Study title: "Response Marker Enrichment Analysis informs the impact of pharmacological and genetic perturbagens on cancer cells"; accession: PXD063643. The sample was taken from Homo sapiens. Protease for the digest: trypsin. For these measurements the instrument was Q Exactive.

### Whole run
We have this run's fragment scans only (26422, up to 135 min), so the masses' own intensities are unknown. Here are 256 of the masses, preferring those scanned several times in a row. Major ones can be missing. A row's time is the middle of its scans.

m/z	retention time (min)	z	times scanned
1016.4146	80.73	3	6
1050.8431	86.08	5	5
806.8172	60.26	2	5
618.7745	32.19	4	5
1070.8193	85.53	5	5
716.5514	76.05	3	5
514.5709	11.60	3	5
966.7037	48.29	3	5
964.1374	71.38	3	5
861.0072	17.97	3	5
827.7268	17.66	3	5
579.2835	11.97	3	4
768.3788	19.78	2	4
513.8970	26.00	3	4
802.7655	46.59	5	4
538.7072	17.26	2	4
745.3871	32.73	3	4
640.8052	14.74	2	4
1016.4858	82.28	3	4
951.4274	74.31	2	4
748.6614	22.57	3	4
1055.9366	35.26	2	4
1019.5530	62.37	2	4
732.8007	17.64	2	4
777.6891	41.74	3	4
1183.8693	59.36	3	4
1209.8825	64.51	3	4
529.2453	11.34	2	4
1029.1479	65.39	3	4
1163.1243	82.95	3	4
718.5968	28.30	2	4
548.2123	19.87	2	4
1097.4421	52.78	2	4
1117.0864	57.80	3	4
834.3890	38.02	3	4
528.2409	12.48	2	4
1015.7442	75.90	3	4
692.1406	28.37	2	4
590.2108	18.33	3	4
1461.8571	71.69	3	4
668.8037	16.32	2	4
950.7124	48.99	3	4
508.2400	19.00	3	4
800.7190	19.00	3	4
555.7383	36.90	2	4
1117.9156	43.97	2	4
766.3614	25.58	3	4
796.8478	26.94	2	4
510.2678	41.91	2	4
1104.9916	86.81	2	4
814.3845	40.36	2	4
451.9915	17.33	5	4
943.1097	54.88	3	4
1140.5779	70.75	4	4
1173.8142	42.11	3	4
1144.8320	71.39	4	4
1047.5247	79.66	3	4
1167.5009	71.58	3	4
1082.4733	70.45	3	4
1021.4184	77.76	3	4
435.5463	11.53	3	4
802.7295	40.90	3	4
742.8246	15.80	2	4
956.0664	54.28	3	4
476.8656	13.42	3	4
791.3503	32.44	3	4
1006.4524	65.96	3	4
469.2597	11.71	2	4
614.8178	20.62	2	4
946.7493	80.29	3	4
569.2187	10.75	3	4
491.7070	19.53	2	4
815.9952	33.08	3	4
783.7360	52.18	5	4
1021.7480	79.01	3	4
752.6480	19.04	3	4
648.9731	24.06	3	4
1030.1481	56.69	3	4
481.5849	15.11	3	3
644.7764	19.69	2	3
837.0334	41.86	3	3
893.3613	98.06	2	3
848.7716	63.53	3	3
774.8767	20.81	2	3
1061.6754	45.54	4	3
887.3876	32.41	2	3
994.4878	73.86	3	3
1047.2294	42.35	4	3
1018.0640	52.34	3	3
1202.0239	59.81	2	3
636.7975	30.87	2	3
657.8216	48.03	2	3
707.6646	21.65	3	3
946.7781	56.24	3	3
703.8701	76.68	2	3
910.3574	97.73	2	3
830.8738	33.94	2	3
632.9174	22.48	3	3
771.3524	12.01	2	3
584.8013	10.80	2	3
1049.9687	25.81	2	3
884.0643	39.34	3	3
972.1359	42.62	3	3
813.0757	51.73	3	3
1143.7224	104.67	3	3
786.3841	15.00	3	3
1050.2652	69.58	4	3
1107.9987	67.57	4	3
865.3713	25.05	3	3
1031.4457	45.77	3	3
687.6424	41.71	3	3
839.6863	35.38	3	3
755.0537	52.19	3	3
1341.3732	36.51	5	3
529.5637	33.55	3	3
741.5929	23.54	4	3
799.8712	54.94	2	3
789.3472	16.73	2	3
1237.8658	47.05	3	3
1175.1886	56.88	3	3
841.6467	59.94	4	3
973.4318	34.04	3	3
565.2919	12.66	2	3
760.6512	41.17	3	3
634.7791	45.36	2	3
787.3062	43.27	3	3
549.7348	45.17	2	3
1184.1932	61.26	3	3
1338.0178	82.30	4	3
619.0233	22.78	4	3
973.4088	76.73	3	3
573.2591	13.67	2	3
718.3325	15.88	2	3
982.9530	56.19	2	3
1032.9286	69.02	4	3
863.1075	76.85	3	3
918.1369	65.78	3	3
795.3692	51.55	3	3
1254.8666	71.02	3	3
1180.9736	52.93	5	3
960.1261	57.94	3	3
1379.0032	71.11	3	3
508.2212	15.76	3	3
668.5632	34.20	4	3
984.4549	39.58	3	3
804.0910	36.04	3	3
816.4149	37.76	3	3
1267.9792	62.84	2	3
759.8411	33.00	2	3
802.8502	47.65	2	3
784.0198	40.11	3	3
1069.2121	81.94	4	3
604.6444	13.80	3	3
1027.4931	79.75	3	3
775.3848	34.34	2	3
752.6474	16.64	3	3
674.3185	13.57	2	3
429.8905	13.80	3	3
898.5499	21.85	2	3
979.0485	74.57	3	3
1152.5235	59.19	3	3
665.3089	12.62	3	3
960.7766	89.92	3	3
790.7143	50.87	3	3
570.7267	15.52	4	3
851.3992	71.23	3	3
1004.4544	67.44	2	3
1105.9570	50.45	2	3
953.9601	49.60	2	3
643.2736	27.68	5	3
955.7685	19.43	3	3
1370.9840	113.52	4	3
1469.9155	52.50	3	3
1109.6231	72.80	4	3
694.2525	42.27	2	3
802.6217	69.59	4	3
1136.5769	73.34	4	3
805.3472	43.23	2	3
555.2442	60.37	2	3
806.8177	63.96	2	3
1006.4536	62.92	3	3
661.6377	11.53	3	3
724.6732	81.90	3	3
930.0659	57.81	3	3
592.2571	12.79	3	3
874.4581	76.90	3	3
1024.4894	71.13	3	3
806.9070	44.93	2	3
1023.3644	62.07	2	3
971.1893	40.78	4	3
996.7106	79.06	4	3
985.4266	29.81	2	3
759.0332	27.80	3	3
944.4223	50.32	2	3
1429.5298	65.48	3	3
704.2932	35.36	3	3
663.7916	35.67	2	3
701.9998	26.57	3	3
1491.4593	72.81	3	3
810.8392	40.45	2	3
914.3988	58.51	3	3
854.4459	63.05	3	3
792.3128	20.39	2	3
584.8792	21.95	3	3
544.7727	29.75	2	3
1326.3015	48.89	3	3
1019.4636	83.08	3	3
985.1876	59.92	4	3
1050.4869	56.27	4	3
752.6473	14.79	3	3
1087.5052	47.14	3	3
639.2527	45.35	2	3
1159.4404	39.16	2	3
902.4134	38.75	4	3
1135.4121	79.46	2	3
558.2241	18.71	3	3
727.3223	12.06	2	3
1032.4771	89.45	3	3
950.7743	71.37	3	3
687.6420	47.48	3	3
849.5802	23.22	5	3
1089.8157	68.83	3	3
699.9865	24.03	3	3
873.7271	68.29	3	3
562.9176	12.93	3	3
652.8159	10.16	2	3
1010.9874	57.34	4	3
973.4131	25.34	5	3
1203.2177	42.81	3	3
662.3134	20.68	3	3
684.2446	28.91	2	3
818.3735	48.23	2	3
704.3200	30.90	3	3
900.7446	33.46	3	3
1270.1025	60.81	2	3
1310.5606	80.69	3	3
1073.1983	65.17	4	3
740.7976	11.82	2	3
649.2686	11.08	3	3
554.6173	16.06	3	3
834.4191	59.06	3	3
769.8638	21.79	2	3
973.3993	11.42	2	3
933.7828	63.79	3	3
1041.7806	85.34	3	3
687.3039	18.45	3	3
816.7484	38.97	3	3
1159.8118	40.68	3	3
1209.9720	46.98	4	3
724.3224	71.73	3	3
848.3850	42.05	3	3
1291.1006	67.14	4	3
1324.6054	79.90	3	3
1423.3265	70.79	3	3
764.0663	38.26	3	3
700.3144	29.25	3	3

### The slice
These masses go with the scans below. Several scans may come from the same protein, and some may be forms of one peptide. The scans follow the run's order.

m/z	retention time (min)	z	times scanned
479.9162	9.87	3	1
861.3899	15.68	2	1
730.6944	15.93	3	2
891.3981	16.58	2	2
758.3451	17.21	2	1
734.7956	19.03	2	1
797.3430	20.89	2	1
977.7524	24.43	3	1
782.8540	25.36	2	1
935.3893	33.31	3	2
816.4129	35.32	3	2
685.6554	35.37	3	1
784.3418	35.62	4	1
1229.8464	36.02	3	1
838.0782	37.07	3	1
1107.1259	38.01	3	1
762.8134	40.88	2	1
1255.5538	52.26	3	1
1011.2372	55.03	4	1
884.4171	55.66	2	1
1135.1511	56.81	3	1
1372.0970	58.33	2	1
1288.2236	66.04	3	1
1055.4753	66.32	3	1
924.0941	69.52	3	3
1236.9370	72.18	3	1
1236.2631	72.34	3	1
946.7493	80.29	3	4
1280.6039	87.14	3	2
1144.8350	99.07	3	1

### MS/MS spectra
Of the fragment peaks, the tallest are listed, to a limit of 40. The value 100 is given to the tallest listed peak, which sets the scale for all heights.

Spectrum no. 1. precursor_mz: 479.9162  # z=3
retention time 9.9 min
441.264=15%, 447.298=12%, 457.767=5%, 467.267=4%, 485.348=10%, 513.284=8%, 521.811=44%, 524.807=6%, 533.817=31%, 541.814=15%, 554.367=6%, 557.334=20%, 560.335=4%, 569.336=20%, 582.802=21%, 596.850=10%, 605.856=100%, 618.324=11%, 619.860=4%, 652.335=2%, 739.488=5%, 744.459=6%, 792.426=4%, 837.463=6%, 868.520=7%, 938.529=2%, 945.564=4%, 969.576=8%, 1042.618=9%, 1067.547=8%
Top hit: TTAPTEGKS(+79.97)PLKK
P(correct): 99%
Fragment ions:
ion	m/z
y(4)+	485.348
y(5)+	652.335
y(7)+	837.463
y(9)+	1067.547
y(10)++	582.802
y(11)++	618.324
y(5)-H3PO4+	554.367
y(7)-H3PO4+	739.488
y(8)-H3PO4+	868.520
y(9)-H3PO4+	969.576
y(10)-H3PO4++	533.817
y(11)-H3PO4++	569.336
y(12)-H3PO4++	619.860

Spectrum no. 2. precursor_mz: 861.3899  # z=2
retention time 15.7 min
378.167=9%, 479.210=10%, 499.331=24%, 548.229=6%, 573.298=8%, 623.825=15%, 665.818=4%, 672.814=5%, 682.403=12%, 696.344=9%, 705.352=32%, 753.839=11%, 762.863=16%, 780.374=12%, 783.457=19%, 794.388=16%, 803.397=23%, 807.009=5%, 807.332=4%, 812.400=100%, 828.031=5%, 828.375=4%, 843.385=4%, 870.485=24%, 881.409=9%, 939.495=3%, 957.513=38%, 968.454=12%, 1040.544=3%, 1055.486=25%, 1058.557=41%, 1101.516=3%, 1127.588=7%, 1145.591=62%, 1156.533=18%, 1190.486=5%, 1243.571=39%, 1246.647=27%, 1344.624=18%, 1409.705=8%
Top hit: VDYTSTSSTGGS(+79.97)PVRK
P(correct): 99%
Fragment ions:
ion	m/z
y(4)+	499.331
y(7)+	780.374
y(8)+	881.409
y(9)+	968.454
y(10)+	1055.486
y(11)+	1156.533
y(12)+	1243.571
y(13)+	1344.624
y(13)++	672.814
b(3)+	378.167
b(4)+	479.210
y(6)-H2O+	705.352
y(7)-H3PO4+	682.403
y(8)-H3PO4+	783.457
y(9)-H3PO4+	870.485
y(10)-H3PO4+	957.513
y(11)-H3PO4+	1058.557
y(12)-H3PO4+	1145.591
y(12)-H3PO4++	573.298
y(13)-H3PO4+	1246.647
y(13)-H3PO4++	623.825
y(14)-H3PO4+	1409.705
y(15)-H3PO4++	762.863
b(5)-H2O+	548.229
parent-H3PO4++	812.400

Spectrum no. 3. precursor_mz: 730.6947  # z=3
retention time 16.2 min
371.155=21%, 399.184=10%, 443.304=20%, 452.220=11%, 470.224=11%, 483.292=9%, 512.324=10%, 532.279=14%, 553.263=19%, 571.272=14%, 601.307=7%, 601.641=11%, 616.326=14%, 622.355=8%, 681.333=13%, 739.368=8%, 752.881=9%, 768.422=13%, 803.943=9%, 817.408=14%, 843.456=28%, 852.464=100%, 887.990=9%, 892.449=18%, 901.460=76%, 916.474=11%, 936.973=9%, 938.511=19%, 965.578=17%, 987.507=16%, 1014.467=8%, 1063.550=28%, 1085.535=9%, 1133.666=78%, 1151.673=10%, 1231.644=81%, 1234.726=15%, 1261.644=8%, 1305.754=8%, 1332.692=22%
Top hit: SETAPAETATPAPVEKS(+79.97)PAKK
P(correct): 99%
Fragment ions:
ion	m/z
y(4)+	443.304
y(9)+	1063.550
y(9)++	532.279
y(11)+	1231.644
y(11)++	616.326
y(12)+	1332.692
y(14)++	752.881
y(15)++	817.408
y(17)++	901.460
y(18)++	936.973
y(19)++	987.507
y(5)-H3PO4+	512.324
y(9)-H3PO4+	965.578
y(9)-H3PO4++	483.292
y(11)-H3PO4+	1133.666
y(12)-H3PO4+	1234.726
y(13)-H3PO4+	1305.754
y(15)-H3PO4++	768.422
y(16)-H3PO4++	803.943
y(17)-H3PO4++	852.464
y(17)-H2O++	892.449
y(18)-H3PO4++	887.990
y(19)-H3PO4++	938.511
b(4)-H2O+	371.155
internal PAETA	470.224
internal PAETAT	571.272
internal PAPVEK	622.355

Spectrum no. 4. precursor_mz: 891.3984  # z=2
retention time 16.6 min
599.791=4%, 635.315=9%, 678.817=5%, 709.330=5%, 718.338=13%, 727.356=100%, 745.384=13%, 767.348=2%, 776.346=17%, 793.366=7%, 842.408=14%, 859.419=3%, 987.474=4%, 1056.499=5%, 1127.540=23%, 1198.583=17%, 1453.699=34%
Top hit: MVPSAAAS(+79.97)QNPESEKR
P(correct): 99%
Fragment ions:
ion	m/z
y(6)+	745.384
y(7)+	859.419
y(8)+	987.474
y(14)++	776.346
y(9)-H3PO4+	1056.499
y(10)-H3PO4+	1127.540
y(11)-H3PO4+	1198.583
y(11)-H3PO4++	599.791
y(12)-H3PO4++	635.315
y(13)-H3PO4++	678.817
y(14)-H3PO4+	1453.699
y(14)-H3PO4++	727.356
y(14)-H2O++	767.348
parent-H3PO4++	842.408

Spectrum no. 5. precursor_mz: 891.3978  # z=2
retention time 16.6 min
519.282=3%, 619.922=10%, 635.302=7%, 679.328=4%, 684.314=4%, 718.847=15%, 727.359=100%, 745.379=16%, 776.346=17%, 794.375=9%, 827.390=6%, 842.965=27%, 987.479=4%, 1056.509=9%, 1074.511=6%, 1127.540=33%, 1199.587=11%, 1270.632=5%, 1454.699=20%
The same precursor as scan 4 and at about the same time. The peaks in common include that scan's y(6)+, y(8)+ and y(14)++.
Top hit: MVPSAAAS(+79.97)QNPESEKR
P(correct): 80%
Competing matches: MVPS(+79.97)AAASQNPESEKR (prob. 10%)
The site of the modification is ambiguous.
Fragment ions, assuming the first:
ion	m/z
y(4)+	519.282
y(6)+	745.379
y(8)+	987.479
y(12)++	684.314
y(14)++	776.346
y(9)-H3PO4+	1056.509
y(10)-H3PO4+	1127.540
y(12)-H3PO4++	635.302
y(14)-H3PO4++	727.359

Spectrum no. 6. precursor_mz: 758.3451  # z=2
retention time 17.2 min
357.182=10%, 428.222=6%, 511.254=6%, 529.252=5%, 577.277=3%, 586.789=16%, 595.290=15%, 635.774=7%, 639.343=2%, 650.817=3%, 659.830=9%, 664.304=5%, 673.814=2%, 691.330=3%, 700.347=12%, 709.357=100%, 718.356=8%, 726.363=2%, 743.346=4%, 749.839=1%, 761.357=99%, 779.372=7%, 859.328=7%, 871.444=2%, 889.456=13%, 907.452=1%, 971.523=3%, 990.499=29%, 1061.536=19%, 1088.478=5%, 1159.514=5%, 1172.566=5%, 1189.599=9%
Top hit: VEQATKPS(+79.97)FESGR
P(correct): 75%
Competing matches: VEQATKPSFES(+79.97)GR (prob. 20%)
The site of the modification is ambiguous.
Fragment ions, assuming the first:
ion	m/z
y(5)+	595.290
y(7)+	859.328
y(9)+	1088.478
y(10)+	1159.514
b(3)+	357.182
b(4)+	428.222
b(5)+	529.252
y(5)-H2O+	577.277
y(6)-H3PO4+	664.304
y(7)-H3PO4+	761.357
y(8)-H3PO4+	889.456
y(9)-H3PO4+	990.499
y(10)-H3PO4+	1061.536
y(11)-H3PO4+	1189.599
y(11)-NH3++	635.774
y(12)-H3PO4++	659.830
b(5)-H2O+	511.254
b(6)-H2O+	639.343
parent-H3PO4++	709.357
parent-NH3++	749.839

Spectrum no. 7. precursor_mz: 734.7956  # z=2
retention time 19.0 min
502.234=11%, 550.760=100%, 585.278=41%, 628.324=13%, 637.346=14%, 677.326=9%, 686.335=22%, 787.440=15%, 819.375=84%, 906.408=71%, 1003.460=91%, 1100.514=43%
Top hit: SNS(+79.97)PPSPSSMNQR
P(correct): 80%
Competing matches: S(+79.97)NSPPSPSSMNQR (prob. 10%)
The site of the modification is ambiguous.
Fragment ions, assuming the first:
ion	m/z
y(7)+	819.375
y(8)+	906.408
y(9)+	1003.460
y(9)++	502.234
y(10)+	1100.514
y(10)++	550.760

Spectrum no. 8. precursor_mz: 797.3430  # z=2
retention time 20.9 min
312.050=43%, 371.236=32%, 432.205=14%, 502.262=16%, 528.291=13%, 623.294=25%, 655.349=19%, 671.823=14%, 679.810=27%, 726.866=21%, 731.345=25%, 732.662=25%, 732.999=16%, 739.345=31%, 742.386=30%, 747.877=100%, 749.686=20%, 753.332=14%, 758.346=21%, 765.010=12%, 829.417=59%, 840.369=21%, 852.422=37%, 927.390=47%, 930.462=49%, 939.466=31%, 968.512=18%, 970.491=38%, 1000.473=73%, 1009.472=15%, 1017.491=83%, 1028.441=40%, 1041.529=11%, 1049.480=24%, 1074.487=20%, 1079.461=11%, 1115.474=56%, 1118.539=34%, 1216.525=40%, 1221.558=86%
Compared with scan 2, the neutral mass is about 128.09 Da lighter. Moved by the same mass: that scan's y(4)+ to 371.236 (y(3)+ here), y(8)+ to 753.332 (y(7)+ here), y(9)+ to 840.369 (y(8)+ here), y(10)+ to 927.390 (y(9)+ here), y(11)+ to 1028.441 (y(10)+ here).
Top hit: VDYTSTSSTGGS(+79.97)PVR
P(correct): 85%
Competing matches: VDYTSTSST(+79.97)GGSPVR (prob. 15%)
The site of the modification is ambiguous.
Fragment ions, assuming the first:
ion	m/z
y(3)+	371.236
y(7)+	753.332
y(8)+	840.369
y(9)+	927.390
y(10)+	1028.441
y(11)+	1115.474
y(12)+	1216.525
y(7)-H3PO4+	655.349
y(8)-H3PO4+	742.386
y(9)-H3PO4+	829.417
y(10)-H3PO4+	930.462
y(11)-H3PO4+	1017.491
y(12)-H3PO4+	1118.539

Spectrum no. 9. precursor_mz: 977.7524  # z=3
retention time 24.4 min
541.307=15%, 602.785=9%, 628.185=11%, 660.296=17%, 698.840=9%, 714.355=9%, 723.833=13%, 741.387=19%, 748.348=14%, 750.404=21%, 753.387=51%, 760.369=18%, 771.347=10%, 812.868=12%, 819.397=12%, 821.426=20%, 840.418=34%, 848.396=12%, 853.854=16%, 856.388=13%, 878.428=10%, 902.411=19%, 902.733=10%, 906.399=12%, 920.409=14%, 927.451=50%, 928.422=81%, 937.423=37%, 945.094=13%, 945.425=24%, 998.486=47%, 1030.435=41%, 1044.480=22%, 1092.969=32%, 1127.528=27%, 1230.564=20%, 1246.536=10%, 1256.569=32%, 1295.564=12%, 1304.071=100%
Top hit: GAPPPAASASAAAS(+79.97)GGEDEEEASSPDSGHLK as its M+1 isotope
P(correct): 45%
Competing matches: GAPPPAAS(+79.97)ASAAASGGEDEEEASSPDSGHLK as its M+1 isotope (prob. 25%); GAPPPAASAS(+79.97)AAASGGEDEEEASSPDSGHLK as its M+1 isotope (prob. 15%)
The site of the modification is ambiguous.
Fragment ions, assuming the first:
ion	m/z
y(5)+	541.307
y(7)+	753.387
y(8)+	840.418
y(9)+	927.451
y(10)+	998.486
y(11)+	1127.528
y(12)+	1256.569
b(11)+	878.428
y(28)-H3PO4++	1304.071

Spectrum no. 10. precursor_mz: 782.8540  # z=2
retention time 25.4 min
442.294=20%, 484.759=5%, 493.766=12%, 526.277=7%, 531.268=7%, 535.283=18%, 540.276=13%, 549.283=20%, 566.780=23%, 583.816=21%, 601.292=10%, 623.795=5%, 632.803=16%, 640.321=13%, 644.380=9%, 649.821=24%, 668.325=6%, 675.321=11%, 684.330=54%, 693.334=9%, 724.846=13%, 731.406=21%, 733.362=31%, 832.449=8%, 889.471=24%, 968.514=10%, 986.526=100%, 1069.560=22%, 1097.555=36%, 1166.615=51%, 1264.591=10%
Top hit: NDAPT(+79.97)PGTSTTPGLR
P(correct): 99%
Fragment ions:
ion	m/z
y(6)+	644.380
y(7)+	731.406
y(8)+	832.449
y(9)+	889.471
y(10)+	986.526
y(10)++	493.766
y(12)+	1264.591
y(12)++	632.803
y(13)++	668.325
y(10)-H2O+	968.514
y(10)-H2O++	484.759
y(11)-H3PO4+	1069.560
y(11)-H3PO4++	535.283
y(12)-H3PO4+	1166.615
y(12)-H3PO4++	583.816
y(12)-H2O++	623.795

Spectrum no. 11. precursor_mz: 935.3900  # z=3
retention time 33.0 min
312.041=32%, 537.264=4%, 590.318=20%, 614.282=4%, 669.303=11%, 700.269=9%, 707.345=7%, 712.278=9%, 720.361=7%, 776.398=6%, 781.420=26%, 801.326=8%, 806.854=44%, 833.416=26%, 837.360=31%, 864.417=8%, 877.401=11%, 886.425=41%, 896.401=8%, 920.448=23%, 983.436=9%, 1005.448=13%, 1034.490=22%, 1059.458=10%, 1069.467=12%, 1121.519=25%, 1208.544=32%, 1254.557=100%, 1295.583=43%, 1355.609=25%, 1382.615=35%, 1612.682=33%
Top hit: APPS(+79.97)PSTTSSNNNSSSSSNSGWDQLSK
P(correct): 60%
Competing matches: APPSPST(+79.97)TSSNNNSSSSSNSGWDQLSK (prob. 10%); APPSPS(+79.97)TTSSNNNSSSSSNSGWDQLSK (prob. 10%); something unlisted (prob. 20%)
The site of the modification is ambiguous.
Fragment ions, assuming the first:
ion	m/z
y(5)+	590.318
y(6)+	776.398
y(7)+	833.416
y(8)+	920.448
y(9)+	1034.490
y(10)+	1121.519
y(11)+	1208.544
y(12)+	1295.583
y(13)+	1382.615
b(7)-H2O+	700.269
b(8)-H2O+	801.326

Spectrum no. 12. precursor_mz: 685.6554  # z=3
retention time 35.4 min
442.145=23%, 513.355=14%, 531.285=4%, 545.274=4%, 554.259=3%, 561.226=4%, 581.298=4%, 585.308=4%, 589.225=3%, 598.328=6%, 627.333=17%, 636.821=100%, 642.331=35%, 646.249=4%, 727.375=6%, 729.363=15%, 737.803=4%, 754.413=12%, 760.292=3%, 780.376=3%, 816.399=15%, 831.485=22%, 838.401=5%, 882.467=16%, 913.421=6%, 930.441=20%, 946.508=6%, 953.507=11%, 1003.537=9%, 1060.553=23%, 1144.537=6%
Top hit: SSS(+79.97)LIQLTSQNSSPNQQR
P(correct): 30%
Competing matches: S(+79.97)SSLIQLTSQNSSPNQQR (prob. 25%); SS(+79.97)SLIQLTSQNSSPNQQR (prob. 15%); SSSLIQLT(+79.97)SQNSSPNQQR (prob. 10%); something unlisted (prob. 20%)
The site of the modification is ambiguous.
Fragment ions, assuming the first:
ion	m/z
y(4)+	545.274
y(5)+	642.331
y(6)+	729.363
y(7)+	816.399
y(8)+	930.441
y(8)-NH3+	913.421
b(6)-H3PO4+	598.328

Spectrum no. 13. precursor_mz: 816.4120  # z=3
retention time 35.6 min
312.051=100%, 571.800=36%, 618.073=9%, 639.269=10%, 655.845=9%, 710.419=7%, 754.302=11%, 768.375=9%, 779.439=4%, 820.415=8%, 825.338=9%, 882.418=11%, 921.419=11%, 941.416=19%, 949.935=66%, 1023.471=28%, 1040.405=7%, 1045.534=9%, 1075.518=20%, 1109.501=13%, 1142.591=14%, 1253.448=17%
Top hit: unknown

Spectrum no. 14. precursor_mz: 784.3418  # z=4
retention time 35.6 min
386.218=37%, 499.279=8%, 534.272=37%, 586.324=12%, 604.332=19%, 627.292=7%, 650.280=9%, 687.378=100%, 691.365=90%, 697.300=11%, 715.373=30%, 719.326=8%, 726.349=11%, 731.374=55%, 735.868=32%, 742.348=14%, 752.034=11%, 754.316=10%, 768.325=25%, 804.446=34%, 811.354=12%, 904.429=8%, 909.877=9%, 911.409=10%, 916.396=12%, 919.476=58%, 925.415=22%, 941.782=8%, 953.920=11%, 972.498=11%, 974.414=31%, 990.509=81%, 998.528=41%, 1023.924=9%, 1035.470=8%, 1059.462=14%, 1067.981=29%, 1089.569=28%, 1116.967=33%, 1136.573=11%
Top hit: VESEES(+79.97)GDEEGKKHSS(+79.97)GIVADLSEQSLK
P(correct): 10%
Competing matches: VES(+79.97)EESGDEEGKKHSS(+79.97)GIVADLSEQSLK (prob. 10%); VESEES(+79.97)GDEEGKKHS(+79.97)SGIVADLSEQSLK (prob. 10%); VES(+79.97)EESGDEEGKKHS(+79.97)SGIVADLSEQSLK (prob. 10%); something unlisted (prob. 60%)
The site of the modification is ambiguous.
Fragment ions, assuming the first:
ion	m/z
y(5)+	604.332
y(6)+	691.365
y(7)+	804.446
y(8)+	919.476
y(9)+	990.509
y(10)+	1089.569
y(5)-H2O+	586.324
y(9)-H2O+	972.498
b(18)-H3PO4++	974.414
b(19)-H3PO4++	1023.924
b(20)-H3PO4++	1059.462
b(21)-H3PO4++	1116.967

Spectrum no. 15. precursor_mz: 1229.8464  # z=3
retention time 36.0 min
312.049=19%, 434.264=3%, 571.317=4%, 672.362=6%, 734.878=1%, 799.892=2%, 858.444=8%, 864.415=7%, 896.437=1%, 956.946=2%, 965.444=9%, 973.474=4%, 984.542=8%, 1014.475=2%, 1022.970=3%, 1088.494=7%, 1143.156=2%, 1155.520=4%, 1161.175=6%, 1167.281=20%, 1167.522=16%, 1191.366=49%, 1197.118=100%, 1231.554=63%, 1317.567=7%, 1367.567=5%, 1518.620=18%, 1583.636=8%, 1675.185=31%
Top hit: KIALESEGRPEEQMESDNC(+57.02)S(+79.97)GGDDDWTHLSSK
P(correct): 85%
Competing matches: KIALESEGRPEEQMES(+79.97)DNC(+57.02)SGGDDDWTHLSSK (prob. 5%)
The site of the modification is ambiguous.
Fragment ions, assuming the first:
ion	m/z
y(4)+	434.264
y(5)+	571.317
y(6)+	672.362
y(7)+	858.444
y(8)+	973.474
y(9)+	1088.494
y(12)+	1317.567
b(9)+	984.542
b(14)++	799.892
b(15)++	864.415
b(17)++	965.444
b(29)-H2O++	1675.185

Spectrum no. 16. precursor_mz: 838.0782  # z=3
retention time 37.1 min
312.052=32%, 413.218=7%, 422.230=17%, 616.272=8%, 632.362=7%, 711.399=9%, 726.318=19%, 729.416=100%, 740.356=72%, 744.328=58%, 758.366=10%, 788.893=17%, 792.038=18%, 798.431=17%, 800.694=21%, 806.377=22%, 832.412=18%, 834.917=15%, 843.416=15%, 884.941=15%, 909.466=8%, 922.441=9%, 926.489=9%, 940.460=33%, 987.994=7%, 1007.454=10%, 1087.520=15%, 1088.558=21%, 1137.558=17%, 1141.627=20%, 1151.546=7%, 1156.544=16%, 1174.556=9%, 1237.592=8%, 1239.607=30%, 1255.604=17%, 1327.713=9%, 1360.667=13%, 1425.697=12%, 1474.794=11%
Top hit: HTTFEQPVFSVSKQS(+79.97)PPISTSK
P(correct): 99%
Fragment ions:
ion	m/z
y(4)+	422.230
y(6)+	632.362
y(7)+	729.416
y(11)+	1239.607
y(13)+	1425.697
y(16)++	884.941
y(20)++	1137.558
b(5)+	616.272
b(6)+	744.328
b(8)+	940.460
b(9)+	1087.520
b(10)+	1174.556
b(12)+	1360.667
y(7)-H2O+	711.399
y(8)-H3PO4+	798.431
y(9)-H3PO4+	926.489
y(9)-NH3+	1007.454
y(11)-H3PO4+	1141.627
y(13)-H3PO4+	1327.713
y(14)-H3PO4+	1474.794
y(20)-H3PO4++	1088.558
b(6)-H2O+	726.318
b(8)-H2O+	922.441
b(10)-H2O+	1156.544
b(11)-H2O+	1255.604
b(15)-H3PO4++	843.416
parent-NH3+++	832.412

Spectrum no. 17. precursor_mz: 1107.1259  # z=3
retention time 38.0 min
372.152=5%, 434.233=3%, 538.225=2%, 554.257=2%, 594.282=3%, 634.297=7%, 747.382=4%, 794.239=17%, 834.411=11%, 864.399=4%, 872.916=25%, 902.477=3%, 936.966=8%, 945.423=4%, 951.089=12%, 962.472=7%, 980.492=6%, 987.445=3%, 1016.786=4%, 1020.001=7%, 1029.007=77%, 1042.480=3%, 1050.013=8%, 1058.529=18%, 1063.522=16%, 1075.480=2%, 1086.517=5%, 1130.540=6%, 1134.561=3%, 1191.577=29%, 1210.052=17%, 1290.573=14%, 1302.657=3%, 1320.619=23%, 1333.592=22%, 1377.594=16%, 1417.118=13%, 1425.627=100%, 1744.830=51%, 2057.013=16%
Top hit: SS(+79.97)SQPSSC(+57.02)C(+57.02)SDPSKPGGNVEGATQSLAEQMR
P(correct): 40%
Competing matches: S(+79.97)SSQPSSC(+57.02)C(+57.02)SDPSKPGGNVEGATQSLAEQMR (prob. 30%); SSS(+79.97)QPSSC(+57.02)C(+57.02)SDPSKPGGNVEGATQSLAEQMR (prob. 25%)
The site of the modification is ambiguous.
Fragment ions, assuming the first:
ion	m/z
y(5)+	634.297
y(6)+	747.382
y(7)+	834.411
y(8)+	962.472
y(9)+	1063.522
y(10)+	1134.561
y(11)+	1191.577
y(12)+	1320.619
y(17)+	1744.830
y(17)++	872.916
y(18)++	936.966
y(19)++	980.492
y(20)+	2057.013
y(20)++	1029.007
y(21)++	1086.517
y(23)++	1210.052
y(25)++	1333.592
y(27)++	1425.627
y(17)-NH3++	864.399
y(20)-H2O++	1020.001
y(27)-NH3++	1417.118
b(4)-H3PO4+	372.152
internal PGGNVE	554.257

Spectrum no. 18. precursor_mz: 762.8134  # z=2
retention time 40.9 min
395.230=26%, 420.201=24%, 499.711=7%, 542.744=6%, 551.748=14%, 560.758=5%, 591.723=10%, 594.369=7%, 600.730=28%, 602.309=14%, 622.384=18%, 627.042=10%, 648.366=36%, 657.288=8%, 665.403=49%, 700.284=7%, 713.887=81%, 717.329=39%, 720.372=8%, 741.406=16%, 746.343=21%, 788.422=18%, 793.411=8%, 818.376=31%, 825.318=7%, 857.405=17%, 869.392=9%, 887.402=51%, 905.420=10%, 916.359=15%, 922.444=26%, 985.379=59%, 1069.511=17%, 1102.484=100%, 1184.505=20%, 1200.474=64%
Top hit: ILS(+79.97)QSTDS(+79.97)LNMR
P(correct): 55%
Competing matches: ILSQS(+79.97)TDS(+79.97)LNMR (prob. 45%)
The site of the modification is ambiguous.
Fragment ions, assuming the first:
ion	m/z
y(3)+	420.201
y(5)+	700.284
y(7)+	916.359
y(5)-H3PO4+	602.309
y(6)-H3PO4+	717.329
y(7)-H3PO4+	818.376
y(8)-H3PO4+	905.420
y(8)-H2O+	985.379
y(10)-H3PO4+	1200.474
y(10)-H3PO4++	600.730
y(11)-H3PO4++	657.288

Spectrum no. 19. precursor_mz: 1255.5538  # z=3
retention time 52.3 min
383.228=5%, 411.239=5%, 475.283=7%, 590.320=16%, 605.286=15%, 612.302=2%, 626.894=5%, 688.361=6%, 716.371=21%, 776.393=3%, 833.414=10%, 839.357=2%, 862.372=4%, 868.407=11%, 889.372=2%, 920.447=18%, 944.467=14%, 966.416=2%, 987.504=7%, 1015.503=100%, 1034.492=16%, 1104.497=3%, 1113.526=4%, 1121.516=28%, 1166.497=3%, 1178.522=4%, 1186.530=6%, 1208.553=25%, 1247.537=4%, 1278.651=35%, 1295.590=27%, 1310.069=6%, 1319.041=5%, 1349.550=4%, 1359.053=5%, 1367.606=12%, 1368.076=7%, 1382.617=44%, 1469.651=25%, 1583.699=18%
Top hit: QSLVPAHPMAPPS(+79.97)PSTTSSNNNSSSSSNSGWDQLSK
P(correct): 55%
Competing matches: QSLVPAHPMAPPSPSTTS(+79.97)SNNNSSSSSNSGWDQLSK (prob. 10%); QSLVPAHPMAPPSPSTTSS(+79.97)NNNSSSSSNSGWDQLSK (prob. 5%); QSLVPAHPMAPPSPS(+79.97)TTSSNNNSSSSSNSGWDQLSK (prob. 5%); something unlisted (prob. 25%)
The site of the modification is ambiguous.
Fragment ions, assuming the first:
ion	m/z
y(4)+	475.283
y(5)+	590.320
y(6)+	776.393
y(7)+	833.414
y(8)+	920.447
y(9)+	1034.492
y(10)+	1121.516
y(11)+	1208.553
y(12)+	1295.590
y(13)+	1382.617
y(14)+	1469.651
y(15)+	1583.699
y(10)-NH3+	1104.497
b(7)-NH3+	716.371
b(9)-NH3+	944.467
b(10)-NH3+	1015.503
internal PAHPMA	605.286

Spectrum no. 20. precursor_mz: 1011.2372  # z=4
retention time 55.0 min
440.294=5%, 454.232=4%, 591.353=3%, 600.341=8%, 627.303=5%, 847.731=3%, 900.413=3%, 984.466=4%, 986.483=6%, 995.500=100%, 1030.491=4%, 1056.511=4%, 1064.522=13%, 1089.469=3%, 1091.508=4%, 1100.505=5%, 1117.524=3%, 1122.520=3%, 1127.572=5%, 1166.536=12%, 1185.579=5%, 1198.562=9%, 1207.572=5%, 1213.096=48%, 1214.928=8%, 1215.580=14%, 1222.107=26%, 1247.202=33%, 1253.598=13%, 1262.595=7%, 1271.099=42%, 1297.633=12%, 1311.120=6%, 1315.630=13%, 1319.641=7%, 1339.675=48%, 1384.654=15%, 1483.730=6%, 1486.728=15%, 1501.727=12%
Top hit: SVVSDLEADDVKGSVPLSSS(+79.97)PPATHFPDETEITNPVPK
P(correct): 45%
Competing matches: SVVSDLEADDVKGSVPLSS(+79.97)SPPATHFPDETEITNPVPK (prob. 10%); SVVSDLEADDVKGSVPLS(+79.97)SSPPATHFPDETEITNPVPK (prob. 5%); something unlisted (prob. 40%)
The site of the modification is ambiguous.
Fragment ions, assuming the first:
ion	m/z
y(4)+	440.294
y(10)+	1127.572
y(12)+	1339.675
y(13)+	1486.728
y(18)++	995.500
y(20)++	1122.520
y(23)++	1271.099
y(23)+++	847.731
y(33)+++	1185.579
b(13)+	1315.630
b(15)+	1501.727
y(18)-H2O++	986.483
y(23)-H3PO4++	1222.107
y(23)-NH3++	1262.595
b(13)-H2O+	1297.633
b(14)-H2O+	1384.654
b(15)-H2O+	1483.730

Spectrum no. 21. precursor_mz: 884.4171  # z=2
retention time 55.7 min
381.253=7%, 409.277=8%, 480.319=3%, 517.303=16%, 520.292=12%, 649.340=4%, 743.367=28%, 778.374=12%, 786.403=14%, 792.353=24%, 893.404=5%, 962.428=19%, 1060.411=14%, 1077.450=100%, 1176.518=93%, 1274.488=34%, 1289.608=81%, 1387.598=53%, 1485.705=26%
Top hit: ALPVLVDS(+79.97)DEEIMTR
P(correct): 99%
Fragment ions:
ion	m/z
y(4)+	520.292
y(5)+	649.340
y(6)+	778.374
y(7)+	893.404
y(8)+	1060.411
y(10)+	1274.488
y(11)+	1387.598
y(13)++	792.353
b(4)+	381.253
y(8)-H3PO4+	962.428
y(9)-H3PO4+	1077.450
y(10)-H3PO4+	1176.518
y(11)-H3PO4+	1289.608
y(13)-H3PO4+	1485.705
y(13)-H3PO4++	743.367

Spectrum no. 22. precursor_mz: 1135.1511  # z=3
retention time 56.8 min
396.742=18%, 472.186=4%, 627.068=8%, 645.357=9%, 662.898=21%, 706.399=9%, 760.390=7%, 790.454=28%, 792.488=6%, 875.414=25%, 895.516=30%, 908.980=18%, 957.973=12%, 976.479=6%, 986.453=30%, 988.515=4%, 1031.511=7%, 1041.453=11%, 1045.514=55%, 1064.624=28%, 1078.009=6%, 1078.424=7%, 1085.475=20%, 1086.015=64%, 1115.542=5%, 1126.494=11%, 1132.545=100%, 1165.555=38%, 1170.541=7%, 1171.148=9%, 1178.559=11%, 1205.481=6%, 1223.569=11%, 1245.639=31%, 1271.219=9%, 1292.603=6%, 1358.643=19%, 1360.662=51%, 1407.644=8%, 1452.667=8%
Top hit: EC(+57.02)ISSQS(+79.97)SDPKDASGDGELDLSGIDDLEIDR
P(correct): 30%
Competing matches: EC(+57.02)IS(+79.97)SQSSDPKDASGDGELDLSGIDDLEIDR (prob. 20%); EC(+57.02)ISSQSS(+79.97)DPKDASGDGELDLSGIDDLEIDR (prob. 20%); EC(+57.02)ISS(+79.97)QSSDPKDASGDGELDLSGIDDLEIDR (prob. 20%)
The site of the modification is ambiguous.
Fragment ions, assuming the first:
ion	m/z
y(5)+	645.357
y(6)+	760.390
y(7)+	875.414
y(9)+	1045.514
y(10)+	1132.545
y(11)+	1245.639
y(12)+	1360.662
y(22)++	1165.555
y(10)-NH3+	1115.542
y(19)-H2O++	986.453
b(4)-H2O+	472.186

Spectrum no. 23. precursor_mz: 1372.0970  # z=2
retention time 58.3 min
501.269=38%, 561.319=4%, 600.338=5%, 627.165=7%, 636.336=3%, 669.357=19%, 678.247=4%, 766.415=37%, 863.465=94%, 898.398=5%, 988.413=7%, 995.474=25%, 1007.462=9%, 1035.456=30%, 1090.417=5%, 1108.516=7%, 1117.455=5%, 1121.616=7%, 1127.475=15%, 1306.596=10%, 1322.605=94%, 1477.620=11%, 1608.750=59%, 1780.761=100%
Top hit: FDIYDPFHPTDEAYS(+79.97)PPPAPEQK as its M+2 isotope
P(correct): 85%
Competing matches: something unlisted (prob. 15%)
Fragment ions:
ion	m/z
y(4)+	501.269
y(6)+	669.357
y(7)+	766.415
y(8)+	863.465
b(7)+	898.398
b(8)+	1035.456
b(12)+	1477.620
y(15)-H3PO4+	1608.750
y(18)-H3PO4++	995.474
b(15)-H3PO4+	1780.761
a(8)+	1007.462

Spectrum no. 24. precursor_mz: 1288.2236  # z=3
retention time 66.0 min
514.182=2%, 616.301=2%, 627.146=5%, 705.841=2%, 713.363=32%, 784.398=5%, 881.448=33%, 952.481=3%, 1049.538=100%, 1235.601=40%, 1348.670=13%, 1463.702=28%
Top hit: APEGDDFLS(+79.97)LHAES(+79.97)DGEGALQVDLGEPAPAPPAADSR as its M+1 isotope
P(correct): 85%
Competing matches: something unlisted (prob. 15%)
Fragment ions:
ion	m/z
y(6)+	616.301
y(7)+	713.363
y(8)+	784.398
y(9)+	881.448
y(10)+	952.481
y(11)+	1049.538
y(13)+	1235.601
y(14)+	1348.670
y(15)+	1463.702
internal PEGDD	514.182

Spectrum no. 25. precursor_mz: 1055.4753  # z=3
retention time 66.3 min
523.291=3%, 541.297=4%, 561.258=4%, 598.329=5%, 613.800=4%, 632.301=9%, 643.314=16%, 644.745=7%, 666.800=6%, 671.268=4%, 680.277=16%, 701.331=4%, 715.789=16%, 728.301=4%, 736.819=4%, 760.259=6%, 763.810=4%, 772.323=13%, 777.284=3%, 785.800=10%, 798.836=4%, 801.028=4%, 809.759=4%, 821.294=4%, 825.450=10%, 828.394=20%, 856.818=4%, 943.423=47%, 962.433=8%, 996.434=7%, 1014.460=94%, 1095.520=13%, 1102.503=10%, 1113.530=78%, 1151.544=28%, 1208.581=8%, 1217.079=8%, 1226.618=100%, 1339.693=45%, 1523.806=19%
Top hit: TT(+79.97)PPEAAQNGQS(+79.97)PMAALILVADNAGGSHASK
P(correct): 75%
Competing matches: T(+79.97)TPPEAAQNGQS(+79.97)PMAALILVADNAGGSHASK (prob. 15%)
The site of the modification is ambiguous.
Fragment ions, assuming the first:
ion	m/z
y(7)+	643.314
y(9)+	828.394
y(10)+	943.423
y(11)+	1014.460
y(12)+	1113.530
y(13)+	1226.618
y(13)++	613.800
y(14)+	1339.693
y(16)+	1523.806
y(11)-H2O+	996.434
y(12)-H2O+	1095.520
y(13)-H2O+	1208.581

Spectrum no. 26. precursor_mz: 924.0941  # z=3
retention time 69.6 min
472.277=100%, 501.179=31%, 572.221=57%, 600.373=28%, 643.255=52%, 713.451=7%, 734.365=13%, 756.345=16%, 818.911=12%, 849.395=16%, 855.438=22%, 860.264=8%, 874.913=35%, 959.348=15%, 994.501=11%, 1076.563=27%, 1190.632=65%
Top hit: NIDQSEFEGFS(+79.97)FVNSEFLKPEVK
P(correct): 45%
Competing matches: NIDQS(+79.97)EFEGFSFVNSEFLKPEVK (prob. 10%); NIDQSEFEGFSFVNS(+79.97)EFLKPEVK (prob. 5%); something unlisted (prob. 40%)
The site of the modification is ambiguous.
Fragment ions, assuming the first:
ion	m/z
y(4)+	472.277
y(5)+	600.373
y(6)+	713.451
y(10)+	1190.632
y(15)-H3PO4++	855.438

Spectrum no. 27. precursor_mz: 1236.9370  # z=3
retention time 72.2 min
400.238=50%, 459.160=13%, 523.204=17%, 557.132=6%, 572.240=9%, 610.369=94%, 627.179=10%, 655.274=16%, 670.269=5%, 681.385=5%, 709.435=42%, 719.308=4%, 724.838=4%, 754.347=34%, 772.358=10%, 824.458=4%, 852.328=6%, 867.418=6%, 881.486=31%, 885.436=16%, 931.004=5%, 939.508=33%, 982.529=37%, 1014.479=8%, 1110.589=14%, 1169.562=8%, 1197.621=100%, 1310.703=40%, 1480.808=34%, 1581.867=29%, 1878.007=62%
Top hit: S(+79.97)MEELTVIQC(+57.02)TSQELPAQTGLLSQTGDVPLPAGR as its M+2 isotope
P(correct): 75%
Competing matches: S(+79.97)MEELTVIQ(+0.98)C(+57.02)TSQELPAQTGLLSQTGDVPLPAGR as its M+1 isotope (prob. 5%); something unlisted (prob. 20%)
Deamidation and a 13C precursor both add about 1 Da.
Fragment ions, assuming the first:
ion	m/z
y(6)+	610.369
y(7)+	709.435
y(8)+	824.458
y(9)+	881.486
y(10)+	982.529
y(11)+	1110.589
y(12)+	1197.621
y(13)+	1310.703
y(15)+	1480.808
y(16)+	1581.867
y(19)+	1878.007
y(19)++	939.508
b(4)+	557.132
y(19)-NH3++	931.004
b(4)-H3PO4+	459.160
b(5)-H3PO4+	572.240
b(7)-H3PO4+	772.358
b(7)-H2O+	852.328
b(8)-H3PO4+	885.436

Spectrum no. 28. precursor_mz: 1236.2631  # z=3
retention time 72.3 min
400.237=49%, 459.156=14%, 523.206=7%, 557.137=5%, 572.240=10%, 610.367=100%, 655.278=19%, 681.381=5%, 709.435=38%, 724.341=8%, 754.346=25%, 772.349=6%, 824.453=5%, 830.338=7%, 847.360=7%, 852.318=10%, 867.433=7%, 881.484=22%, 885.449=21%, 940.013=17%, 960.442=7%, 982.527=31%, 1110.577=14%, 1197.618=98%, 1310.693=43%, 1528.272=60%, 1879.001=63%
Top hit: S(+79.97)MEELTVIQC(+57.02)TSQELPAQTGLLSQTGDVPLPAGR
P(correct): 80%
Competing matches: SMEELT(+79.97)VIQC(+57.02)TSQELPAQTGLLSQTGDVPLPAGR (prob. 5%); something unlisted (prob. 15%)
The site of the modification is ambiguous.
Fragment ions, assuming the first:
ion	m/z
y(4)+	400.237
y(6)+	610.367
y(7)+	709.435
y(8)+	824.453
y(9)+	881.484
y(10)+	982.527
y(11)+	1110.577
y(12)+	1197.618
y(13)+	1310.693
b(4)+	557.137
b(4)-H3PO4+	459.156
b(5)-H3PO4+	572.240
b(7)-H3PO4+	772.349
b(7)-H2O+	852.318
b(8)-H3PO4+	885.449

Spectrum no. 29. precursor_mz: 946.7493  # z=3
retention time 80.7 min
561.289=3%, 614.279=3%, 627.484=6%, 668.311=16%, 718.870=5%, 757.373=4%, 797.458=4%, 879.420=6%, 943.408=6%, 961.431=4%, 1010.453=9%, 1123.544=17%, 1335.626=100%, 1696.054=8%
Top hit: unknown

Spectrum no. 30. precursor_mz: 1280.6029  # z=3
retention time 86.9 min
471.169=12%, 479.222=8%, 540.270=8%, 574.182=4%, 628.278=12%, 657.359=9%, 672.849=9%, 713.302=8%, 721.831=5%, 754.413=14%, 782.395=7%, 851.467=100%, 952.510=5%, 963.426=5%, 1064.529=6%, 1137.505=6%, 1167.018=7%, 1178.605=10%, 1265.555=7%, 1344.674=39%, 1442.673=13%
Top hit: EIDLESIFSLNPDLVPDEEIEPS(+79.97)PETPPPPASSAK
P(correct): 60%
Competing matches: something unlisted (prob. 40%)
Fragment ions:
ion	m/z
y(7)+	657.359
y(8)+	754.413
y(9)+	851.467
y(10)+	952.510
y(12)+	1178.605
y(14)+	1442.673
y(14)++	721.831
y(11)-NH3+	1064.529
y(14)-H3PO4+	1344.674
y(14)-H3PO4++	672.849
y(18)-NH3++	963.426
b(7)-H2O+	782.395
internal PDEEIE	713.302

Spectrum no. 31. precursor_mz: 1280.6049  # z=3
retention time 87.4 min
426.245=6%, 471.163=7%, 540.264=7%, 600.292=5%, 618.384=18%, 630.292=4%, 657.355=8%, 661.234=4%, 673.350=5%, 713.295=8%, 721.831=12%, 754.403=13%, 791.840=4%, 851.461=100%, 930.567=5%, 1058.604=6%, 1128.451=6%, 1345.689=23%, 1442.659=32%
Top hit: EIDLESIFSLNPDLVPDEEIEPS(+79.97)PETPPPPASSAK
P(correct): 35%
Competing matches: EIDLESIFSLNPDLVPDEEIEPSPET(+79.97)PPPPASSAK (prob. 25%); something unlisted (prob. 40%)
The site of the modification is ambiguous.
Fragment ions, assuming the first:
ion	m/z
y(7)+	657.355
y(8)+	754.403
y(9)+	851.461
y(14)+	1442.659
y(14)++	721.831
b(5)+	600.292
internal PDEEIE	713.295

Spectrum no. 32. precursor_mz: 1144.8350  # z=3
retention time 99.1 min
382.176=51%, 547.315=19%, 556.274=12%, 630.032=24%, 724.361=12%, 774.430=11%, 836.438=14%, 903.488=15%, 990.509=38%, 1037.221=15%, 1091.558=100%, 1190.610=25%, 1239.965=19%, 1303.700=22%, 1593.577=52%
Top hit: YAFMPLIDDS(+79.97)DDEIEEFMVTSENLTEGIK as its M+1 isotope
P(correct): 90%
Fragment ions:
ion	m/z
y(5)+	547.315
y(7)+	774.430
y(8)+	903.488
y(9)+	990.509
y(10)+	1091.558
y(11)+	1190.610
b(3)+	382.176
b(7)+	836.438

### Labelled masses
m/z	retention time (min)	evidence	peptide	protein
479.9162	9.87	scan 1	TTAPTEGKS(+79.97)PLKK	RBM15
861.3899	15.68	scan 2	VDYTSTSSTGGS(+79.97)PVRK	RBBP6
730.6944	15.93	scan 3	SETAPAETATPAPVEKS(+79.97)PAKK	H1-5
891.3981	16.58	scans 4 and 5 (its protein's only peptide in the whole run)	MVPSAAAS(+79.97)QNPESEKR	FAM111A (rests on one peptide)
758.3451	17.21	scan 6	VEQATKPS(+79.97)FESGR (site uncertain)	RBMX
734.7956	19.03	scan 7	SNS(+79.97)PPSPSSMNQR (site uncertain)	IRF2BP2
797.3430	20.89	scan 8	VDYTSTSSTGGS(+79.97)PVR (site uncertain)	RBBP6
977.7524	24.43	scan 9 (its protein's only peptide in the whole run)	GAPPPAASASAAAS(+79.97)GGEDEEEASSPDSGHLK as its M+1 isotope (site uncertain)	ZNF367 (rests on one peptide)
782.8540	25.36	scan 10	NDAPT(+79.97)PGTSTTPGLR	TLE3
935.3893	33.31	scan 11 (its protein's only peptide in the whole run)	APPS(+79.97)PSTTSSNNNSSSSSNSGWDQLSK (uncertain)	RBMS1, if the peptide is right (rests on one peptide)
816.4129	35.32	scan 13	unassigned	-
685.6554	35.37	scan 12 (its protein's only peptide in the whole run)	SSS(+79.97)LIQLTSQNSSPNQQR (site uncertain)	CPSF4 (rests on one peptide)
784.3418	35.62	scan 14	VESEES(+79.97)GDEEGKKHSS(+79.97)GIVADLSEQSLK (only a guess)	PPP1R7, if the peptide is right
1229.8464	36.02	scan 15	KIALESEGRPEEQMESDNC(+57.02)S(+79.97)GGDDDWTHLSSK (site uncertain)	SQSTM1
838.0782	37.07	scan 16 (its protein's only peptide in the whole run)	HTTFEQPVFSVSKQS(+79.97)PPISTSK	TTK (rests on one peptide)
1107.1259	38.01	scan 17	SS(+79.97)SQPSSC(+57.02)C(+57.02)SDPSKPGGNVEGATQSLAEQMR (site uncertain)	SQSTM1
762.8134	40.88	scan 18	ILS(+79.97)QSTDS(+79.97)LNMR (site uncertain)	ARHGEF2
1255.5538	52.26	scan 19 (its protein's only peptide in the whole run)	QSLVPAHPMAPPS(+79.97)PSTTSSNNNSSSSSNSGWDQLSK (uncertain)	RBMS1, if the peptide is right (rests on one peptide)
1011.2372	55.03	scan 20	SVVSDLEADDVKGSVPLSSS(+79.97)PPATHFPDETEITNPVPK (only a guess)	TOP2A, if the peptide is right
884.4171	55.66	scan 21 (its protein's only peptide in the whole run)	ALPVLVDS(+79.97)DEEIMTR	TMEM87B (rests on one peptide)
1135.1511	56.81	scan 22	EC(+57.02)ISSQS(+79.97)SDPKDASGDGELDLSGIDDLEIDR (site uncertain)	BRF1
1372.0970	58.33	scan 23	FDIYDPFHPTDEAYS(+79.97)PPPAPEQK as its M+2 isotope	SCAF1
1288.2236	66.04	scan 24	APEGDDFLS(+79.97)LHAES(+79.97)DGEGALQVDLGEPAPAPPAADSR as its M+1 isotope	SCAF1
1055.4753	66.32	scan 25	TT(+79.97)PPEAAQNGQS(+79.97)PMAALILVADNAGGSHASK (site uncertain)	IRF2BP2
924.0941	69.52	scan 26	NIDQSEFEGFS(+79.97)FVNSEFLKPEVK (only a guess)	PRKCB, if the peptide is right
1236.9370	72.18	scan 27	S(+79.97)MEELTVIQC(+57.02)TSQELPAQTGLLSQTGDVPLPAGR as its M+2 isotope (uncertain)	Uncharacterized protein FLJ45252 (Q6ZSR9)
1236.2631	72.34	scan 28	S(+79.97)MEELTVIQC(+57.02)TSQELPAQTGLLSQTGDVPLPAGR (site uncertain)	Uncharacterized protein FLJ45252 (Q6ZSR9)
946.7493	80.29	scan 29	unassigned	-
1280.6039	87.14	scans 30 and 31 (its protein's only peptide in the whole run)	EIDLESIFSLNPDLVPDEEIEPS(+79.97)PETPPPPASSAK (uncertain)	KIF2A, if the peptide is right (rests on one peptide)
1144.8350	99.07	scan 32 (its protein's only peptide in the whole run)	YAFMPLIDDS(+79.97)DDEIEEFMVTSENLTEGIK as its M+1 isotope	TMEM87B (rests on one peptide)

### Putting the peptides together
- Scans 2 and 8: 2 peptides of E3 ubiquitin-protein ligase RBBP6 (RBBP6, Q7Z6E9). These scans cover residues 1266-1281 of its 1792 residues.
- Scans 7 and 25: 2 peptides of Interferon regulatory factor 2-binding protein 2 (IRF2BP2, Q7Z5L9). These scans cover residues 412-442 and 455-467 of its 587 residues.
- Scans 15 and 17: 2 peptides of Sequestosome-1 (SQSTM1, Q13501). These scans cover residues 282-344 of its 440 residues.
- Scans 21 and 32: 2 peptides of Transmembrane protein 87B (TMEM87B, Q96K49). These scans cover residues 460-488 and 527-541 of its 555 residues.
- Scans 23 and 24: 2 peptides of Splicing factor, arginine/serine-rich 19 (SCAF1, Q9H7N4). These scans cover residues 225-247 and 440-476 of its 1312 residues.